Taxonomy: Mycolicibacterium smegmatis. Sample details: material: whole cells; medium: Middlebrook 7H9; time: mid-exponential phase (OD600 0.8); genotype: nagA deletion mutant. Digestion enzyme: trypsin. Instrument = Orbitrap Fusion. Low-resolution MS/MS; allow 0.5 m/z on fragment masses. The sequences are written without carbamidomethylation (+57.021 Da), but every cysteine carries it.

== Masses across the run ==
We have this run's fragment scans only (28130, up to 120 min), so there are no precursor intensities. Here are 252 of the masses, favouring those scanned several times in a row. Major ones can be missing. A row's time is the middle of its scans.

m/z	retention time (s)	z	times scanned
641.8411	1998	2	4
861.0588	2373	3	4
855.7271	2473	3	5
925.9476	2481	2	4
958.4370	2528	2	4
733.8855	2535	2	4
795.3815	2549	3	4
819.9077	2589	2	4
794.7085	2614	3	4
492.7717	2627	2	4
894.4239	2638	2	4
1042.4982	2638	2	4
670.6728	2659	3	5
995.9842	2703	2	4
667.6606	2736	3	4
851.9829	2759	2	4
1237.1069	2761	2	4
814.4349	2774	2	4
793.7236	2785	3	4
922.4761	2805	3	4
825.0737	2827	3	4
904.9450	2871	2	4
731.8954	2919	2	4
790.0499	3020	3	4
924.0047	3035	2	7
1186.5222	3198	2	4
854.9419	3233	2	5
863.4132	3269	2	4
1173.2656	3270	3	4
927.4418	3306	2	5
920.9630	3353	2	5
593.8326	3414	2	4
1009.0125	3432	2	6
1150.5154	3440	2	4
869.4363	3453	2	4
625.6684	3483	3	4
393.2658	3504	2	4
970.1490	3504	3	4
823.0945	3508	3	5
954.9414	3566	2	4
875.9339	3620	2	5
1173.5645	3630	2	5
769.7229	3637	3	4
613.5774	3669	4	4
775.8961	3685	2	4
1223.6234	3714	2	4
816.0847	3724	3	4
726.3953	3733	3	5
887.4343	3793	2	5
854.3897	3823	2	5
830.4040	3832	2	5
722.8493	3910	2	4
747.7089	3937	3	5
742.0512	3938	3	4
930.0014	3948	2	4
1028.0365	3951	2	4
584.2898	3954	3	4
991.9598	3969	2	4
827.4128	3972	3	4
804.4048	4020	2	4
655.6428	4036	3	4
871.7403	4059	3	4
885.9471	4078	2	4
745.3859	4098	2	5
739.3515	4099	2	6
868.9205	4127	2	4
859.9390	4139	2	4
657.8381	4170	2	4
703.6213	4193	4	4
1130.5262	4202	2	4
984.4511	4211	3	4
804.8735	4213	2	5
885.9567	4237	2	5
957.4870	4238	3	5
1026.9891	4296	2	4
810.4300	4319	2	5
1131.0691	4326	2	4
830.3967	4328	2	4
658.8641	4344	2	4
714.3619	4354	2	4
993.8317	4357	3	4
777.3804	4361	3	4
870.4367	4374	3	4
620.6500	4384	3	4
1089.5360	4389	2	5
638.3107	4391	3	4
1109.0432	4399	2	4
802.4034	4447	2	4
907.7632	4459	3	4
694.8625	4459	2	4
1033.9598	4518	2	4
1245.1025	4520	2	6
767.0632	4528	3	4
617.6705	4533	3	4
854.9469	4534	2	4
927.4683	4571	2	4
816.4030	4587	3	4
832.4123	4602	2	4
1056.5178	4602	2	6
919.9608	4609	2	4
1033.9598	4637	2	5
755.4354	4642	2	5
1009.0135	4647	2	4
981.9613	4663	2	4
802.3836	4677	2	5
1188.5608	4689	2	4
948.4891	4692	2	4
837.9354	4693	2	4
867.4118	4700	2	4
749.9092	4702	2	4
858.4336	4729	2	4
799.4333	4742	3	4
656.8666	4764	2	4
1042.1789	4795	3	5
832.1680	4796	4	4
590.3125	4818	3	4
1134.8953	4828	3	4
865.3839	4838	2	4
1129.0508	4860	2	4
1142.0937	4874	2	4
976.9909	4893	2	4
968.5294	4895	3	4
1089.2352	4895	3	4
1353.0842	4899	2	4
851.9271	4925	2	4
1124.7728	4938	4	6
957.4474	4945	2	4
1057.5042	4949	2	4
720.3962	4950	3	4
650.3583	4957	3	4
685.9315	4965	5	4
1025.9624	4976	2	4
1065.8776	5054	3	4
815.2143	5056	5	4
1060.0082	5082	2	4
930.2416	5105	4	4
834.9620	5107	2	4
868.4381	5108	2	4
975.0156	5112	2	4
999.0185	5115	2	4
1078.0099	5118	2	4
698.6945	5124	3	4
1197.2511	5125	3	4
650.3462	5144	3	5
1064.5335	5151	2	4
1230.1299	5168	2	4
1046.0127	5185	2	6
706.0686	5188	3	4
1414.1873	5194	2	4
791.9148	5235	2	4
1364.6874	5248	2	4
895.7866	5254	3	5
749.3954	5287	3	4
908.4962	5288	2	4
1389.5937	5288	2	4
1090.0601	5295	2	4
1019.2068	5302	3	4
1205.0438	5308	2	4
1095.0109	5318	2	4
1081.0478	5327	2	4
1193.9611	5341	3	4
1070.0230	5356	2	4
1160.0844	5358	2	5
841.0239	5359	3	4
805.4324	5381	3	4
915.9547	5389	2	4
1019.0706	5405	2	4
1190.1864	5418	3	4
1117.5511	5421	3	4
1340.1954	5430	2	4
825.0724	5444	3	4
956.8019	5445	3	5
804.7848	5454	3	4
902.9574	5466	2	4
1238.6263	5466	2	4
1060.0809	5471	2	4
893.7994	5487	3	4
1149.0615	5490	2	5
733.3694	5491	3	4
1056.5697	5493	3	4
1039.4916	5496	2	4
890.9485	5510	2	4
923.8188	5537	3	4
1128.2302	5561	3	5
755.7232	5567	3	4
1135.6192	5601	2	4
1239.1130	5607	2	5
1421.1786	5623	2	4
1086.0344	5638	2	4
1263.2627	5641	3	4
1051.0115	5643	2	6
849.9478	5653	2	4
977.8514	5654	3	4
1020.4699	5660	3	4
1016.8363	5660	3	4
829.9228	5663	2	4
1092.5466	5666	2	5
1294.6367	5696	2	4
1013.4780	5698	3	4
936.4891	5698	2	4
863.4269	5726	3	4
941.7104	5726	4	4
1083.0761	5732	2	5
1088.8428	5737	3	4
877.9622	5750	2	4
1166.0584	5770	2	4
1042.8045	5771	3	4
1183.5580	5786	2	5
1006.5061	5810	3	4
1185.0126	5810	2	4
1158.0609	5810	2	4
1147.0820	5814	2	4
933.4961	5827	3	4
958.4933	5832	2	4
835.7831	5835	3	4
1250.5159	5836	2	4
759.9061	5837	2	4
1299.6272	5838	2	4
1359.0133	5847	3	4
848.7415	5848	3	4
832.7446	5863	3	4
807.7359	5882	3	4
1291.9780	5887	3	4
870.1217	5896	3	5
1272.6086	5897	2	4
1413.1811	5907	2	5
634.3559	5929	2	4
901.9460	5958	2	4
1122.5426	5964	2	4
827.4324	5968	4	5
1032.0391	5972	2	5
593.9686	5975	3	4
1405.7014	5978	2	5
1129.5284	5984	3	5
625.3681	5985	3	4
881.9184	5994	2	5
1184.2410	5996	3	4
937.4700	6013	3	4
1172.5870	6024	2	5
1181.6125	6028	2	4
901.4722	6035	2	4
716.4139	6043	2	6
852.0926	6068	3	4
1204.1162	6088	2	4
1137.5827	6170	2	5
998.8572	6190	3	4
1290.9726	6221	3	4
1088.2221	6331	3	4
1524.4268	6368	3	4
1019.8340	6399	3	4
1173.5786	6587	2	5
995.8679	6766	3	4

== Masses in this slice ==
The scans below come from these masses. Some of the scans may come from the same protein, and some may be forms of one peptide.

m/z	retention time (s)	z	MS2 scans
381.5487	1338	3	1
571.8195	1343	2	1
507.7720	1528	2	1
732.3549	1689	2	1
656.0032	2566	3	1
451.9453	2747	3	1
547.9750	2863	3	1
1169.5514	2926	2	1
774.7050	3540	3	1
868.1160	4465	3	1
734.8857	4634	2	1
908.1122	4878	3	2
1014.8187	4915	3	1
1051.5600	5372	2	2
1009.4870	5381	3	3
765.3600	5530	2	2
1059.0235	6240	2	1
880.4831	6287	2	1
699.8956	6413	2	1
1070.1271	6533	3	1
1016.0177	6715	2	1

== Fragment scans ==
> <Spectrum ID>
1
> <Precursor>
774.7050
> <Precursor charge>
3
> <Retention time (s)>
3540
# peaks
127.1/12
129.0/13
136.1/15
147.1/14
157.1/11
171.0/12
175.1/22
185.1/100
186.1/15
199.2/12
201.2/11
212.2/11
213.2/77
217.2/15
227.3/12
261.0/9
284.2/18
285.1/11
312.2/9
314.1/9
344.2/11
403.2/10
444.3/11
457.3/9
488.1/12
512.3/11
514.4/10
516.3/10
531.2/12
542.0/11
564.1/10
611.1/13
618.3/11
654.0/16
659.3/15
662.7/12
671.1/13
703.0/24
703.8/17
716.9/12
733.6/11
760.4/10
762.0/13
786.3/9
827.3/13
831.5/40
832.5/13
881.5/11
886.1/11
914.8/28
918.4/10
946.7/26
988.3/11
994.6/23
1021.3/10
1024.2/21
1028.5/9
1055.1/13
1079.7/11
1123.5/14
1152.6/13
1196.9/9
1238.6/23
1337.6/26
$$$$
Best candidate: VIAFGAEDDPSKFNMAHM(+15.99)GLR
Confidence: possible, 60%
Not ruled out: VIAFGAEDDPSKFNM(+15.99)AHMGLR (unlikely, 35%)
Same sequence; the site is what is uncertain.
Source protein: glycogen phosphorylase (MSMEG_4915, A0R1Y2)
Explained peaks for the leading candidate:
y1: 175.1
y7: 831.5
y12 2+: 703.0
y13 2+: 760.4
y17 2+: 946.7
b2: 213.2
b3: 284.2
b5: 488.1
b9: 918.4
b20 3+: 716.9
y1-H2O: 157.1
a2: 185.1
y10 2+ or b17 3+: 611.1
y7 13C: 832.5

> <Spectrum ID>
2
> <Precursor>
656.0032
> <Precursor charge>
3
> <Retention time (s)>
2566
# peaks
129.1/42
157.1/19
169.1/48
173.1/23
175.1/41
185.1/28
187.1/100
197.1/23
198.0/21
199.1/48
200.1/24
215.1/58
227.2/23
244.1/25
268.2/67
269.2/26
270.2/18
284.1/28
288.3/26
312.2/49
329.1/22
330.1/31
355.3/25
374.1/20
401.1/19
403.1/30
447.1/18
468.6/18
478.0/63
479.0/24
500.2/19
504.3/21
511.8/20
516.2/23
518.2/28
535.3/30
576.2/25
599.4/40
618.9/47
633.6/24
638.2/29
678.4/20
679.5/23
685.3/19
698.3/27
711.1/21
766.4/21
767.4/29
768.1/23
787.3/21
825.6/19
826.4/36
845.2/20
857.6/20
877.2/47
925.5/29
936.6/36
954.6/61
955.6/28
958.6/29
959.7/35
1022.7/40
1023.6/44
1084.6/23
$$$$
Best candidate: VDDTDAIVDPVKVPM(+15.99)AHK
Confidence: confident, 99%
Source protein: glycogen phosphorylase (MSMEG_4915, A0R1Y2)
Explained peaks:
y2: 284.1
y3: 355.3
y5: 599.4
y6: 698.3
y7: 826.4
y8: 925.5
y9: 1022.7
y9 2+: 511.8
y11 2+: 618.9
y13 2+: 711.1
b2: 215.1
b3: 330.1
y1-H2O: 129.1
b2-H2O: 197.1
a2: 187.1
a4: 403.1

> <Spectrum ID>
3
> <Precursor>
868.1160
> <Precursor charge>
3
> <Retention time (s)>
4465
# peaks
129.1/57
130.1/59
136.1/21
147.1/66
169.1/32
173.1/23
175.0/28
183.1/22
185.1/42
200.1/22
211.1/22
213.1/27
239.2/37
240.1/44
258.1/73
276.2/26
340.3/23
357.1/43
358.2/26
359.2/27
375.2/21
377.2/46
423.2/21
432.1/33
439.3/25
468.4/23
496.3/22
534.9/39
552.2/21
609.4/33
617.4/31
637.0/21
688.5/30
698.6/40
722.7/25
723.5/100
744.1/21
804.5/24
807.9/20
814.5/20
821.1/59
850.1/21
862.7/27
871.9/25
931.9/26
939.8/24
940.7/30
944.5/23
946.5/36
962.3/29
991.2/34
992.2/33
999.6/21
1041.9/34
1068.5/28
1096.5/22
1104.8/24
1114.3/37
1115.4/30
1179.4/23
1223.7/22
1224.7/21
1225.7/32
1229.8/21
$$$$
Best candidate: SSTVFTTHTPVPAGIDRFPVDMVK
Confidence: confident, 99%
Source protein: glycogen phosphorylase (MSMEG_4915, A0R1Y2)
Explained peaks:
y1: 147.1
y3: 377.2
y6: 688.5
y8 2+: 496.3
y15 2+: 821.1
y16 2+: 871.9
b2: 175.0
b3: 276.2
b4: 375.2
b9: 962.3
b22 2+: 1179.4
y1-H2O: 129.1
y3-H2O: 359.2
b3-H2O: 258.1
b4-H2O: 357.1
b9-H2O: 944.5

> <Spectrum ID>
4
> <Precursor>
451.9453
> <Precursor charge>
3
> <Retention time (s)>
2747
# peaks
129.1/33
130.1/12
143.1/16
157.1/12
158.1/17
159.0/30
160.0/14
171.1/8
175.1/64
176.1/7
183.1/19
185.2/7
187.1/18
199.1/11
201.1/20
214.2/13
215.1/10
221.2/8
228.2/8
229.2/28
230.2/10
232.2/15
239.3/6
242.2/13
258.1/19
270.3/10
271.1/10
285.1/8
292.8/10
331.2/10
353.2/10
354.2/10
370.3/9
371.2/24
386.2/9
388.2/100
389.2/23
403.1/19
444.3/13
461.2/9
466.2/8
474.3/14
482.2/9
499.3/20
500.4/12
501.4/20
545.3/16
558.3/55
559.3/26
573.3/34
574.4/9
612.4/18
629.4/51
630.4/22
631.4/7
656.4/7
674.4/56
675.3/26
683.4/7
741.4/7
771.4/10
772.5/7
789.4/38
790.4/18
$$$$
Best candidate: IKQEILAGIGGVR
Confidence: confident, 99%
Source protein: glycogen phosphorylase (MSMEG_4915, A0R1Y2)
Explained peaks:
y1: 175.1
y3: 331.2
y4: 388.2
y5: 501.4
y6: 558.3
y7: 629.4
b2: 242.2
b3: 370.3
b4: 499.3
b5: 612.4
y1-H2O: 157.1
y1-NH3: 158.1
y4-NH3: 371.2
b3-NH3: 353.2
a2: 214.2
y4 13C: 389.2
y6 13C: 559.3
y7 13C: 630.4

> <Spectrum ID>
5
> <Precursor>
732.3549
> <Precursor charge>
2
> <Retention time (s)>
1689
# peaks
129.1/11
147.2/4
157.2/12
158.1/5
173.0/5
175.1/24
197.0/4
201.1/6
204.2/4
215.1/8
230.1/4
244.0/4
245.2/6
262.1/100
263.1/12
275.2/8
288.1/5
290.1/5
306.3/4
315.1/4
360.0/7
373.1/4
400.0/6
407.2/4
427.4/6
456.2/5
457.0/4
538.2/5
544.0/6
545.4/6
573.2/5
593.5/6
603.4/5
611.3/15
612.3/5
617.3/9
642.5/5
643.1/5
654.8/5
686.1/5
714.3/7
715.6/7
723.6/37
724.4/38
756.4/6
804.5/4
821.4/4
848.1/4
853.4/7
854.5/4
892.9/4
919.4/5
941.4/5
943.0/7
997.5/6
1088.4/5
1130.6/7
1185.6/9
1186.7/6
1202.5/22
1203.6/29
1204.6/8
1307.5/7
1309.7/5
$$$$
Best candidate: RYFGSPPGGPADSR
Confidence: confident, 99%
Source protein: glycogen phosphorylase (MSMEG_4915, A0R1Y2)
Explained peaks:
y1: 175.1
y2: 262.1
y8: 756.4
y9: 853.4
y11: 997.5
y13: 1307.5
b5: 611.3
b9: 919.4
b12: 1202.5
y1-H2O: 157.2
y2-H2O: 244.0
y2-NH3: 245.2
y3-NH3: 360.0
b12-NH3: 1185.6
a1: 129.1
precursor-H2O 2+: 723.6
b5 13C: 612.3
y9 13C: 854.5
b12-NH3 13C: 1186.7

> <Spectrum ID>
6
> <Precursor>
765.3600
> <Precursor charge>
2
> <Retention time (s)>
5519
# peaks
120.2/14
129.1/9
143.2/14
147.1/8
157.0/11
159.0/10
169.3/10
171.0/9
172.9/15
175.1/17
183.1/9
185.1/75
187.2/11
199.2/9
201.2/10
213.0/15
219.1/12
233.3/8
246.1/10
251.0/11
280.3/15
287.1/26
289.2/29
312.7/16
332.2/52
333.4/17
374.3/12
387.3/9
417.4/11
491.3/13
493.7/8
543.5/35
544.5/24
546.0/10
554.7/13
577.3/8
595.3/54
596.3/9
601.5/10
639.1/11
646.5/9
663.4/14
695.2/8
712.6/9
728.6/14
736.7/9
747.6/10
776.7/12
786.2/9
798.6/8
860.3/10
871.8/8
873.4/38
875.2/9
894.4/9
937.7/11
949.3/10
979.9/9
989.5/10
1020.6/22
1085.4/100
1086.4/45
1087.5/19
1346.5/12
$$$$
Best candidate: IAFLPDYDMSMAR
Confidence: confident, 99%
Source protein: glycogen phosphorylase (MSMEG_4915, A0R1Y2)
Explained peaks:
y1: 175.1
y2: 246.1
y5: 595.3
y7: 873.4
y9: 1085.4
y9 2+: 543.5
b2: 185.1
b3: 332.2
y5-H2O: 577.3
imm F: 120.2
y5 13C: 596.3
y9 13C: 1086.4

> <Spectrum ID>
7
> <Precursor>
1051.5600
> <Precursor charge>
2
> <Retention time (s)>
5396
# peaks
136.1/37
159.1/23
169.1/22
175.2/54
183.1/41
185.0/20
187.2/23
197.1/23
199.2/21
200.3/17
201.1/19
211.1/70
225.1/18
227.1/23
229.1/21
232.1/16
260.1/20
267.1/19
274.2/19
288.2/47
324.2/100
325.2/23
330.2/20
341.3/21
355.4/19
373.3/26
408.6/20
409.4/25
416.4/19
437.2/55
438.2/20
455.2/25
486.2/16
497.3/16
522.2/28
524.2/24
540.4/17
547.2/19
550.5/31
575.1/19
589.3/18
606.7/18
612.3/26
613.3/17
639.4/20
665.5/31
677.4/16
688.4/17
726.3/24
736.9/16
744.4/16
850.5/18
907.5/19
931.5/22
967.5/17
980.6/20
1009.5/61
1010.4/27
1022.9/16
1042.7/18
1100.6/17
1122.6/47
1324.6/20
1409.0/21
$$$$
Best candidate: IPLLLLDSDIPENEHDLR
Confidence: confident, 99%
Source protein: glycogen phosphorylase (MSMEG_4915, A0R1Y2)
Explained peaks:
y1: 175.2
y2: 288.2
y4: 540.4
y8: 1009.5
y9: 1122.6
y11: 1324.6
b2: 211.1
b3: 324.2
b4: 437.2
b5: 550.5
b9: 980.6
b15 2+: 850.5
a2: 183.1
a4: 409.4
precursor-H2O 2+: 1042.7
b4 13C: 438.2
y8 13C: 1010.4

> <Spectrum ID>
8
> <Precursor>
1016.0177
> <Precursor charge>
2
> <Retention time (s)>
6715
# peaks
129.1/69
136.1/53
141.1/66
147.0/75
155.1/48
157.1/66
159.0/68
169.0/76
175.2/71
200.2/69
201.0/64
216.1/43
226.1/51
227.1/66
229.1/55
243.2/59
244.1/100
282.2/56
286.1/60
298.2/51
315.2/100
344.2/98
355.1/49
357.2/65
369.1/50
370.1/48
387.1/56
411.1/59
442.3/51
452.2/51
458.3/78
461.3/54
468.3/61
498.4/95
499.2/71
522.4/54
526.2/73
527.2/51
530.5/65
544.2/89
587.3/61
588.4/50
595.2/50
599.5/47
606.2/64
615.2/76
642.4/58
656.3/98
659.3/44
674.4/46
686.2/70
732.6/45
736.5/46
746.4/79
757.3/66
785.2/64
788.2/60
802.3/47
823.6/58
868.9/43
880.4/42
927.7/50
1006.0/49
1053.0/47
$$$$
Best candidate: DDLEAAALYDLLENAVAPK
Confidence: probable, 90%
Source protein: glycogen phosphorylase (MSMEG_4915, A0R1Y2)
Explained peaks:
y1: 147.0
y2: 244.1
y3: 315.2
b3: 344.2
b5: 544.2
b6: 615.2
b7: 686.2
y1-H2O: 129.1
y2-H2O: 226.1
b5-H2O: 526.2
imm Y: 136.1

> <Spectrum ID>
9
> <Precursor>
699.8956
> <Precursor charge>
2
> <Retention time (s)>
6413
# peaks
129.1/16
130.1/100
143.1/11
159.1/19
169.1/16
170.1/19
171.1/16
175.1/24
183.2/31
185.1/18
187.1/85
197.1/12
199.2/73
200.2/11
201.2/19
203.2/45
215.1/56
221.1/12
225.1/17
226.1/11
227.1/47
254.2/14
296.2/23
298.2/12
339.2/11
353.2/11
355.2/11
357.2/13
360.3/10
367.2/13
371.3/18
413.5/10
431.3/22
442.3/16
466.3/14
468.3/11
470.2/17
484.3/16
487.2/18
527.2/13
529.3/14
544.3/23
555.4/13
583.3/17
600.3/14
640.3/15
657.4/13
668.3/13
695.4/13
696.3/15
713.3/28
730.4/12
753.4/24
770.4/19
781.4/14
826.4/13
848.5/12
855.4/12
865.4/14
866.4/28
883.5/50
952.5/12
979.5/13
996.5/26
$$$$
Best candidate: LLAGDNELGLVTLA
Confidence: confident, 99%
Source protein: glycogen phosphorylase (MSMEG_4915, A0R1Y2)
Explained peaks:
y2: 203.2
b2: 227.1
b3: 298.2
b4: 355.2
b5: 470.2
b7: 713.3
b8: 826.4
b9: 883.5
b10: 996.5
y2-H2O: 185.1
y6-H2O: 555.4
b7-H2O: 695.4
b9-H2O: 865.4
b9-NH3: 866.4
b10-NH3: 979.5
a2: 199.2
a5: 442.3

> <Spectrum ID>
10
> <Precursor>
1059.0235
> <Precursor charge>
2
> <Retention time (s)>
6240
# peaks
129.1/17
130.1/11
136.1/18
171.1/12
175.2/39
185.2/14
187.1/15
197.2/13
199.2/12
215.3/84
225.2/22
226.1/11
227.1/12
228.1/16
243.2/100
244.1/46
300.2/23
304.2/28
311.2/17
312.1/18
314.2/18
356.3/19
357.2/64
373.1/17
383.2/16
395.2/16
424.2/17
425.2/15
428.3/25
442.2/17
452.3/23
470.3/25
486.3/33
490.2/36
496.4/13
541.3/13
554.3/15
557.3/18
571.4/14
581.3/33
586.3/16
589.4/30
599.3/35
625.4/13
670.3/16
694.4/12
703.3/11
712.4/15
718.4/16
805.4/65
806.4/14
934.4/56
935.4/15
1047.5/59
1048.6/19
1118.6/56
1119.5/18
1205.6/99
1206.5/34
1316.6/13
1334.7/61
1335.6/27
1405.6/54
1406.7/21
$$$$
Best candidate: ELIGGELAESALESEVWER
Confidence: confident, 99%
Source protein: glycogen phosphorylase (MSMEG_4915, A0R1Y2)
Explained peaks:
y1: 175.2
y2: 304.2
y3: 490.2
y4: 589.4
y5: 718.4
y6: 805.4
y7: 934.4
y8: 1047.5
y9: 1118.6
y10: 1205.6
y11: 1334.7
y12: 1405.6
y12 2+: 703.3
b2: 243.2
b3: 356.3
b5: 470.3
b6: 599.3
b7: 712.4
b2-H2O: 225.2
b4-H2O: 395.2
b5-H2O: 452.3
b6-H2O: 581.3
b7-H2O: 694.4
a2: 215.3
a6 or y4-H2O: 571.4
y6 13C: 806.4
y7 13C: 935.4
y8 13C: 1048.6
y9 13C: 1119.5
y10 13C: 1206.5
y11 13C: 1335.6
y12 13C: 1406.7

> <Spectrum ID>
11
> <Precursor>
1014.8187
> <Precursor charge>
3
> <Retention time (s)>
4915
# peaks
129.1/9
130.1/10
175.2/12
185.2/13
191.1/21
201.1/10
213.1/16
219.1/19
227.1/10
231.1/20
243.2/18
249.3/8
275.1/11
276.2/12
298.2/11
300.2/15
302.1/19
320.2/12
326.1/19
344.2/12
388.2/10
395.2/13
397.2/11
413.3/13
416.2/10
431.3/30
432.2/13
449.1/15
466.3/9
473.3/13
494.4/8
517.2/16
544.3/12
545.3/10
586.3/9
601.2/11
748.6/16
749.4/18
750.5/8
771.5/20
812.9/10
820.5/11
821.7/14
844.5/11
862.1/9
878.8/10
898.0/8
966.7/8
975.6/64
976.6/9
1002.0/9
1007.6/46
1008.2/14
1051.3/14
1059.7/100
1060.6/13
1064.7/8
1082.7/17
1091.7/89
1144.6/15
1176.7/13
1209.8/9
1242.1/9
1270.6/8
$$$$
Best candidate: AFTEIEGLPAPEVFHM(+15.99)NEGHAGFLGAER
Confidence: confident, 99%
Source protein: glycogen phosphorylase (MSMEG_4915, A0R1Y2)
Explained peaks:
y1: 175.2
y7: 749.4
y8: 820.5
y14 2+: 771.5
y18 2+: 1007.6
y20 2+: 1091.7
b2: 219.1
b3: 320.2
b4: 449.1
b2-H2O: 201.1
b3-H2O: 302.1
b5-H2O: 544.3
a2: 191.1
b4-H2O or b8 2+: 431.3
y7 13C: 750.5

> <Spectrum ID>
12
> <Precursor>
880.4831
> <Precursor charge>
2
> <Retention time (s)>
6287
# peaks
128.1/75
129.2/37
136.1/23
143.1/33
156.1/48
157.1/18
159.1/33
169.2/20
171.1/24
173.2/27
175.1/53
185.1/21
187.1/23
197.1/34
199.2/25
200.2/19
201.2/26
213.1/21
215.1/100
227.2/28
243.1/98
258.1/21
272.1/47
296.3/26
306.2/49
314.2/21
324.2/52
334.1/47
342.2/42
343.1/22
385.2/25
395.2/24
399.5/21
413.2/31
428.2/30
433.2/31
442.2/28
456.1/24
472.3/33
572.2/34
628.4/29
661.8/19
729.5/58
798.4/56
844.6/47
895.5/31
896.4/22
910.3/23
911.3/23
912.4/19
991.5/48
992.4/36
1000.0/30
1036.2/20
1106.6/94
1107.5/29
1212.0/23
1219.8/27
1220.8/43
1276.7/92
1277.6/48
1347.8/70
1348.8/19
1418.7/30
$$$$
Best candidate: ELVAAGLDFDTALAVVR
Confidence: confident, 99%
Source protein: glycogen phosphorylase (MSMEG_4915, A0R1Y2)
Explained peaks:
y1: 175.1
y6: 628.4
y7: 729.5
y8: 844.6
y9: 991.5
y10: 1106.6
y11: 1219.8
y12: 1276.7
y13: 1347.8
y14: 1418.7
b2: 243.1
b3: 342.2
b4: 413.2
b3-H2O: 324.2
b4-H2O: 395.2
a2: 215.1
a3: 314.2
a4: 385.2
y9 13C: 992.4
y10 13C: 1107.5
y12 13C: 1277.6
y13 13C: 1348.8

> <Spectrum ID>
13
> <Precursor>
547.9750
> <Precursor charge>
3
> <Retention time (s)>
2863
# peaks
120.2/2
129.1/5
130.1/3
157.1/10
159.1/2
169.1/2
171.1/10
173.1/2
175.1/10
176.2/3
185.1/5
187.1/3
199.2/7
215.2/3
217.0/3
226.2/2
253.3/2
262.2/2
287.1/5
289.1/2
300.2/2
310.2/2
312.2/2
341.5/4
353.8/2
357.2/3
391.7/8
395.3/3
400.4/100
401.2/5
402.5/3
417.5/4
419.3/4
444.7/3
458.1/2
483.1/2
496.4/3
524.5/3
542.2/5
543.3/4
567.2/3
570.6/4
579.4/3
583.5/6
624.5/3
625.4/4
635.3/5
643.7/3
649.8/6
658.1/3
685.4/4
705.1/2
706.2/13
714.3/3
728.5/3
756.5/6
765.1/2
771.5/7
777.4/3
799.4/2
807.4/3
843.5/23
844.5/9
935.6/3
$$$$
Best candidate: LTLMLRDPERLER
Confidence: confident, 99%
Source protein: glycogen phosphorylase (MSMEG_4915, A0R1Y2)
Explained peaks:
y1: 175.1
y6: 799.4
y6 2+: 400.4
y12 2+: 765.1
b2: 215.2
b6: 728.5
b7: 843.5
y1-H2O: 157.1
b7 13C: 844.5

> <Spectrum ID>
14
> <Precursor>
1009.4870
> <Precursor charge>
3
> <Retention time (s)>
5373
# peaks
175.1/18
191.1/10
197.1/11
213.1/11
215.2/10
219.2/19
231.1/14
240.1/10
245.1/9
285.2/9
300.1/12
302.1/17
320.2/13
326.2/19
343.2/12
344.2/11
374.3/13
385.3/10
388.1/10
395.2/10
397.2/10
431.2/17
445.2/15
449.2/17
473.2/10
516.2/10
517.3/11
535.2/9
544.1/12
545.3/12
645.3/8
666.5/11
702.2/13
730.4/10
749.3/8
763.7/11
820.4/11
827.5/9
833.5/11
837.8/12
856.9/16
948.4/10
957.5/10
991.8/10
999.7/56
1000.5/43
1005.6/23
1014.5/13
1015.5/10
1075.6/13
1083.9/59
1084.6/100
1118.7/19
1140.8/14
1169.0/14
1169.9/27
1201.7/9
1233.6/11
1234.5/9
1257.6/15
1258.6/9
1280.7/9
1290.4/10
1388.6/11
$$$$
Relative to scan 11, the neutral mass is about 16.00 Da lighter. Shared peaks include scan 11's b2, b3, b4, y1, y7 and y8. Moved by the same mass, divided by the ion's charge: that scan's y14 2+ to 763.7, y18 2+ to 999.7, y20 2+ to 1083.9.
Best candidate: AFTEIEGLPAPEVFHMNEGHAGFLGAER
Confidence: confident, 99%
Source protein: glycogen phosphorylase (MSMEG_4915, A0R1Y2)
Explained peaks:
y1: 175.1
y5: 545.3
y7: 749.3
y8: 820.4
y9: 957.5
y10: 1014.5
y12: 1257.6
y13: 1388.6
y14 2+: 763.7
y18 2+: 999.7
y20 2+: 1083.9
b2: 219.2
b3: 320.2
b4: 449.2
b3-H2O: 302.1
b4-H2O: 431.2
b7-H2O: 730.4
a2: 191.1
y10 13C: 1015.5
y12 13C: 1258.6

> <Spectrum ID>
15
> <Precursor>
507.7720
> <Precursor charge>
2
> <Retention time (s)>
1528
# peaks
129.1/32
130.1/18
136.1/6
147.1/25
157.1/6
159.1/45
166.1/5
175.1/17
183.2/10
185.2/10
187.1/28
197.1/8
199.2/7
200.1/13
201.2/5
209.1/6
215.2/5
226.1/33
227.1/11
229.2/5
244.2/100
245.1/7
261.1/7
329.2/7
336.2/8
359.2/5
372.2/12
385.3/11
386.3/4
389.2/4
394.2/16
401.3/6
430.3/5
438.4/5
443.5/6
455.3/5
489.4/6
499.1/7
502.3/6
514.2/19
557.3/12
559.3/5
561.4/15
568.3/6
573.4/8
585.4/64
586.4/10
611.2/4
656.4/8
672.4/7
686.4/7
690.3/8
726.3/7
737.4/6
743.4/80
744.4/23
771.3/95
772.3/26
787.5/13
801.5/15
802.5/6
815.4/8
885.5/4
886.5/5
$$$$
Best candidate: RVEEAWPK
Confidence: confident, 99%
Source protein: glycogen phosphorylase (MSMEG_4915, A0R1Y2)
Explained peaks:
y1: 147.1
y2: 244.2
y3: 430.3
b3: 385.3
b4: 514.2
b5: 585.4
b6: 771.3
y2-H2O: 226.1
b5-NH3: 568.3
a5: 557.3
a6: 743.4
a1 or y1-H2O: 129.1
imm W: 159.1
b5 13C: 586.4
b6 13C: 772.3

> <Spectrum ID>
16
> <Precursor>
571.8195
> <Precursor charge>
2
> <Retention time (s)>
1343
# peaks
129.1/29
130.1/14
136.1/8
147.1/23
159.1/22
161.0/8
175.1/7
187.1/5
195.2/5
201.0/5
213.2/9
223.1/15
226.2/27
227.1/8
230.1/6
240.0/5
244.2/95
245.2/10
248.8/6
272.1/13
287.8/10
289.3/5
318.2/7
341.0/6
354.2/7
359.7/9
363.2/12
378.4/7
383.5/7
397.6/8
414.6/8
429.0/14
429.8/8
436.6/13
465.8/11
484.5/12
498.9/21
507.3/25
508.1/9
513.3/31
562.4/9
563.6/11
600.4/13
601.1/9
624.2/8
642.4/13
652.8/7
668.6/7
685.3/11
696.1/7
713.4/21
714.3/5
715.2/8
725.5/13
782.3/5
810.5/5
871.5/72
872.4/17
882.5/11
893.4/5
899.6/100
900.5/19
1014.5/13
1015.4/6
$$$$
Compared with scan 15, this peptide measures about 128.09 Da heavier. Shared peaks include that scan's y1 and y2. Shifted by that mass: scan 15's b3 to 513.3 (b4 here), b4 to 642.4 (b5 here), b5 to 713.4 (b6 here), b6 to 899.6 (b7 here).
Best candidate: KRVEEAWPK
Confidence: confident, 99%
Source protein: glycogen phosphorylase (MSMEG_4915, A0R1Y2)
Explained peaks:
y1: 147.1
y2: 244.2
y8: 1014.5
b4: 513.3
b5: 642.4
b6: 713.4
b7: 899.6
y1-H2O: 129.1
y2-H2O: 226.2
b7-NH3: 882.5
a7: 871.5
b8 2+ or y8-H2O 2+: 498.9
imm W: 159.1
b6 13C: 714.3
b7 13C: 900.5
y8 13C: 1015.4

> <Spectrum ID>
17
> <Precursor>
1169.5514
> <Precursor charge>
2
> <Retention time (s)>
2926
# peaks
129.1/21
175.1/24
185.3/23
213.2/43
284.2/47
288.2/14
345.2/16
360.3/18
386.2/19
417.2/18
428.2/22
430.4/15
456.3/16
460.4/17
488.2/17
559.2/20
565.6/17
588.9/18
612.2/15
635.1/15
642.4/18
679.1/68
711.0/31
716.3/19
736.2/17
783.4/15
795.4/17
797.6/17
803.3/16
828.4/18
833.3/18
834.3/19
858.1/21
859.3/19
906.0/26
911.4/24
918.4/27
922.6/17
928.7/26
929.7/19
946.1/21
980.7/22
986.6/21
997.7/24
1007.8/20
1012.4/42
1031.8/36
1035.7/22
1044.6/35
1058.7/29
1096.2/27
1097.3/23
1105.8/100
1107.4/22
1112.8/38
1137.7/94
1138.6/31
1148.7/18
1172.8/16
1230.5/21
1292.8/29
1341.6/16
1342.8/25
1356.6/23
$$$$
Best candidate: VIAFGAEDDPSKFNM(+15.99)AHM(+15.99)GLR
Confidence: confident, 99%
Source protein: glycogen phosphorylase (MSMEG_4915, A0R1Y2)
Explained peaks:
y1: 175.1
y2: 288.2
y3: 345.2
y12 2+: 711.0
b2: 213.2
b3: 284.2
b5: 488.2
b6: 559.2
b8: 803.3
b9: 918.4
b12: 1230.5
y5-NH3: 612.2
a2: 185.3
a5: 460.4

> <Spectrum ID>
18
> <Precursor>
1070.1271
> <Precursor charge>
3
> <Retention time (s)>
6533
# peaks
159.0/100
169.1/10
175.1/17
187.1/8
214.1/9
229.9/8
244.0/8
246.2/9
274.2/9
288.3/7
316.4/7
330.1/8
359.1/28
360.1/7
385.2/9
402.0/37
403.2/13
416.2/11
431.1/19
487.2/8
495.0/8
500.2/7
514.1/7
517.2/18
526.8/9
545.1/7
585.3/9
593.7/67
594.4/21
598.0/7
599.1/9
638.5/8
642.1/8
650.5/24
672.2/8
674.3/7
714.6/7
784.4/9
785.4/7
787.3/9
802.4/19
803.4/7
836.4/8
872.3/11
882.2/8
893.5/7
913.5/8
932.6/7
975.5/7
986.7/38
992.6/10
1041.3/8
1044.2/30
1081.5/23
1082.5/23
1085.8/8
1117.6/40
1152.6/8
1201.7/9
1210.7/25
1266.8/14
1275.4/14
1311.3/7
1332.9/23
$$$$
Best candidate: DGWWDEWFDGENGWEIPTADGLDDARR
Confidence: confident, 99%
Source protein: glycogen phosphorylase (MSMEG_4915, A0R1Y2)
Explained peaks:
y1: 175.1
y4: 517.2
y7: 802.4
y11 2+: 593.7
y12 2+: 650.5
y15 2+: 836.4
y16 2+: 893.5
y18 2+: 986.7
y19 2+: 1044.2
y20 2+: 1117.6
y21 2+: 1210.7
y22 2+: 1275.4
y23 2+: 1332.9
b3: 359.1
b4: 545.1
b7: 975.5
y3-NH3: 385.2
y4-NH3: 500.2
y7-H2O: 784.4
y21-H2O 2+: 1201.7
y7 2+ or y3: 402.0
imm W: 159.0
b3 13C: 360.1
y7 13C: 803.4

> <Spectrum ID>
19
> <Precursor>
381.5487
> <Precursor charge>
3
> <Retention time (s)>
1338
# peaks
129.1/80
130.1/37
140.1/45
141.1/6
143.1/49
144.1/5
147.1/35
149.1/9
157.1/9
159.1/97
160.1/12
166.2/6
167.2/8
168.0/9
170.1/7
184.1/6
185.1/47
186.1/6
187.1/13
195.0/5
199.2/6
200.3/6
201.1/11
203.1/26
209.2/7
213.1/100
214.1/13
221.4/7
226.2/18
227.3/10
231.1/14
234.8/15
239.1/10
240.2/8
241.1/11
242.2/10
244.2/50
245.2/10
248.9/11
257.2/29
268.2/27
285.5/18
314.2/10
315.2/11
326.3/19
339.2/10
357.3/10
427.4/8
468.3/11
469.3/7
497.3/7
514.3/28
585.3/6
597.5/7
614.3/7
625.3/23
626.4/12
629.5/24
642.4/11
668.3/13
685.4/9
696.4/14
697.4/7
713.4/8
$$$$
The same neutral mass as scan 16, at another charge and at about the same time. Recurring here: that scan's b5, b6, y1 and y2.
Best candidate: KRVEEAWPK
Confidence: confident, 99%
Source protein: glycogen phosphorylase (MSMEG_4915, A0R1Y2)
Explained peaks:
y1: 147.1
y2: 244.2
b2 2+: 143.1
b5: 642.4
b6: 713.4
b6 2+: 357.3
y1-H2O: 129.1
y2-H2O: 226.2
b2-NH3: 268.2
b4 2+ or a2: 257.2
imm W: 159.1

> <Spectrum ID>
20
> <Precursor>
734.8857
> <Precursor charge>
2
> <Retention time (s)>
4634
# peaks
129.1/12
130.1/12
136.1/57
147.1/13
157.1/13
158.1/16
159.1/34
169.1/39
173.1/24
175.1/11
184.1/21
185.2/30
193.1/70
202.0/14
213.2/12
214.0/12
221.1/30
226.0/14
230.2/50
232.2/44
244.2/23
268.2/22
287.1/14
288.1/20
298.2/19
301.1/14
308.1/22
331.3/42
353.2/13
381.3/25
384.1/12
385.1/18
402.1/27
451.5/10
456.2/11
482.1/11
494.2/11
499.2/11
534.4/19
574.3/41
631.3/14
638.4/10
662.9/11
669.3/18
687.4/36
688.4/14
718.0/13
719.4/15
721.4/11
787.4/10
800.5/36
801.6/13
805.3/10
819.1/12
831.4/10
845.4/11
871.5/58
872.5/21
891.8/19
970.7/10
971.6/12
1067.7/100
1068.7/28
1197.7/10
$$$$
Best candidate: NDGDPVALLGSVSPK
Confidence: confident, 99%
Source protein: glycogen phosphorylase (MSMEG_4915, A0R1Y2)
Explained peaks:
y1: 147.1
y2: 244.2
y3: 331.3
y6: 574.3
y7: 687.4
y8: 800.5
y9: 871.5
y10: 970.7
y11: 1067.7
y11 2+: 534.4
b2: 230.2
b3: 287.1
b4: 402.1
b5: 499.2
b7: 669.3
y1-H2O: 129.1
y1-NH3: 130.1
b2-NH3: 213.2
b4-H2O: 384.1
b4-NH3: 385.1
b5-NH3: 482.1
a2: 202.0
a13: 1197.7
y7 13C: 688.4
y8 13C: 801.6
y9 13C: 872.5
y11 13C: 1068.7

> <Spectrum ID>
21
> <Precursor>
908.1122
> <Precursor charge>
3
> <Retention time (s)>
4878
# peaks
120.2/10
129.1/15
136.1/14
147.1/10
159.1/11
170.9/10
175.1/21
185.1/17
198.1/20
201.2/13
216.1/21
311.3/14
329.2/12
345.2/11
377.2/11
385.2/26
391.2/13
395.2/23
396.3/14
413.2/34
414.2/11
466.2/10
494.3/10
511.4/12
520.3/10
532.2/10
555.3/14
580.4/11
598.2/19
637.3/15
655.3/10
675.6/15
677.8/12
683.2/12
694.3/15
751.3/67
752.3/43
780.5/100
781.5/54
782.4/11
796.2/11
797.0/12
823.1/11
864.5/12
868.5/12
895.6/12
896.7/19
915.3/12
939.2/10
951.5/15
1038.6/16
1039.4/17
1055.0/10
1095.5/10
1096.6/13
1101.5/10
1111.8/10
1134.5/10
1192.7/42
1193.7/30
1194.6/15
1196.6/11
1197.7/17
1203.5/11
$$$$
Best candidate: QSLTADGWQHENYPSLDPQGLPLR
Confidence: confident, 99%
Source protein: glycogen phosphorylase (MSMEG_4915, A0R1Y2)
Explained peaks:
y1: 175.1
y3: 385.2
y5: 555.3
y7: 780.5
y8: 895.6
y10: 1095.5
y11: 1192.7
y15 2+: 868.5
y19 2+: 1111.8
y21 2+: 1197.7
b2: 216.1
b3: 329.2
b2-H2O: 198.1
b3-H2O: 311.3
b4-NH3: 413.2
b7-H2O: 655.3
imm Y: 136.1
imm W: 159.1
b4-NH3 13C: 414.2
y7 13C: 781.5
y11 13C: 1193.7

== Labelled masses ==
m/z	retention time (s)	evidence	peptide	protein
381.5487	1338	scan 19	KRVEEAWPK	glycogen phosphorylase (A0R1Y2)
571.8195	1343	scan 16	KRVEEAWPK	glycogen phosphorylase (A0R1Y2)
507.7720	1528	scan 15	RVEEAWPK	glycogen phosphorylase (A0R1Y2)
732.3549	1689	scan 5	RYFGSPPGGPADSR	glycogen phosphorylase (A0R1Y2)
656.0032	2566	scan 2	VDDTDAIVDPVKVPM(+15.99)AHK	glycogen phosphorylase (A0R1Y2)
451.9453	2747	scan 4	IKQEILAGIGGVR	glycogen phosphorylase (A0R1Y2)
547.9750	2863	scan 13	LTLMLRDPERLER	glycogen phosphorylase (A0R1Y2)
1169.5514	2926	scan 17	VIAFGAEDDPSKFNM(+15.99)AHM(+15.99)GLR	glycogen phosphorylase (A0R1Y2)
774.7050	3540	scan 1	VIAFGAEDDPSKFNMAHM(+15.99)GLR (site uncertain)	glycogen phosphorylase (A0R1Y2)
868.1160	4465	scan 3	SSTVFTTHTPVPAGIDRFPVDMVK	glycogen phosphorylase (A0R1Y2)
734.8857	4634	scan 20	NDGDPVALLGSVSPK	glycogen phosphorylase (A0R1Y2)
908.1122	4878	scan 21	QSLTADGWQHENYPSLDPQGLPLR	glycogen phosphorylase (A0R1Y2)
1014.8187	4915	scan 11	AFTEIEGLPAPEVFHM(+15.99)NEGHAGFLGAER	glycogen phosphorylase (A0R1Y2)
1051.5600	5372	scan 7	IPLLLLDSDIPENEHDLR	glycogen phosphorylase (A0R1Y2)
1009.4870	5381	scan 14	AFTEIEGLPAPEVFHMNEGHAGFLGAER	glycogen phosphorylase (A0R1Y2)
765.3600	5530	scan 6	IAFLPDYDMSMAR	glycogen phosphorylase (A0R1Y2)
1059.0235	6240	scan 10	ELIGGELAESALESEVWER	glycogen phosphorylase (A0R1Y2)
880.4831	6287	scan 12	ELVAAGLDFDTALAVVR	glycogen phosphorylase (A0R1Y2)
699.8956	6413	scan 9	LLAGDNELGLVTLA	glycogen phosphorylase (A0R1Y2)
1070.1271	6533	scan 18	DGWWDEWFDGENGWEIPTADGLDDARR	glycogen phosphorylase (A0R1Y2)
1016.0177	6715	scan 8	DDLEAAALYDLLENAVAPK	glycogen phosphorylase (A0R1Y2)

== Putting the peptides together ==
- Scans 1, 2, 3, 4, 5, 6, 7, 8, 9, 10, 11, 12, 13, 14, 15, 16, 17, 18, 19, 20 and 21: 18 peptides of glycogen phosphorylase (MSMEG_4915, A0R1Y2). These scans cover residues 50-64, 162-185, 219-236, 251-263, 267-294, 297-351, 361-381, 438-456, 524-536, 580-592, 631-676, 748-756, 802-819 and 853-866 of its 866 residues.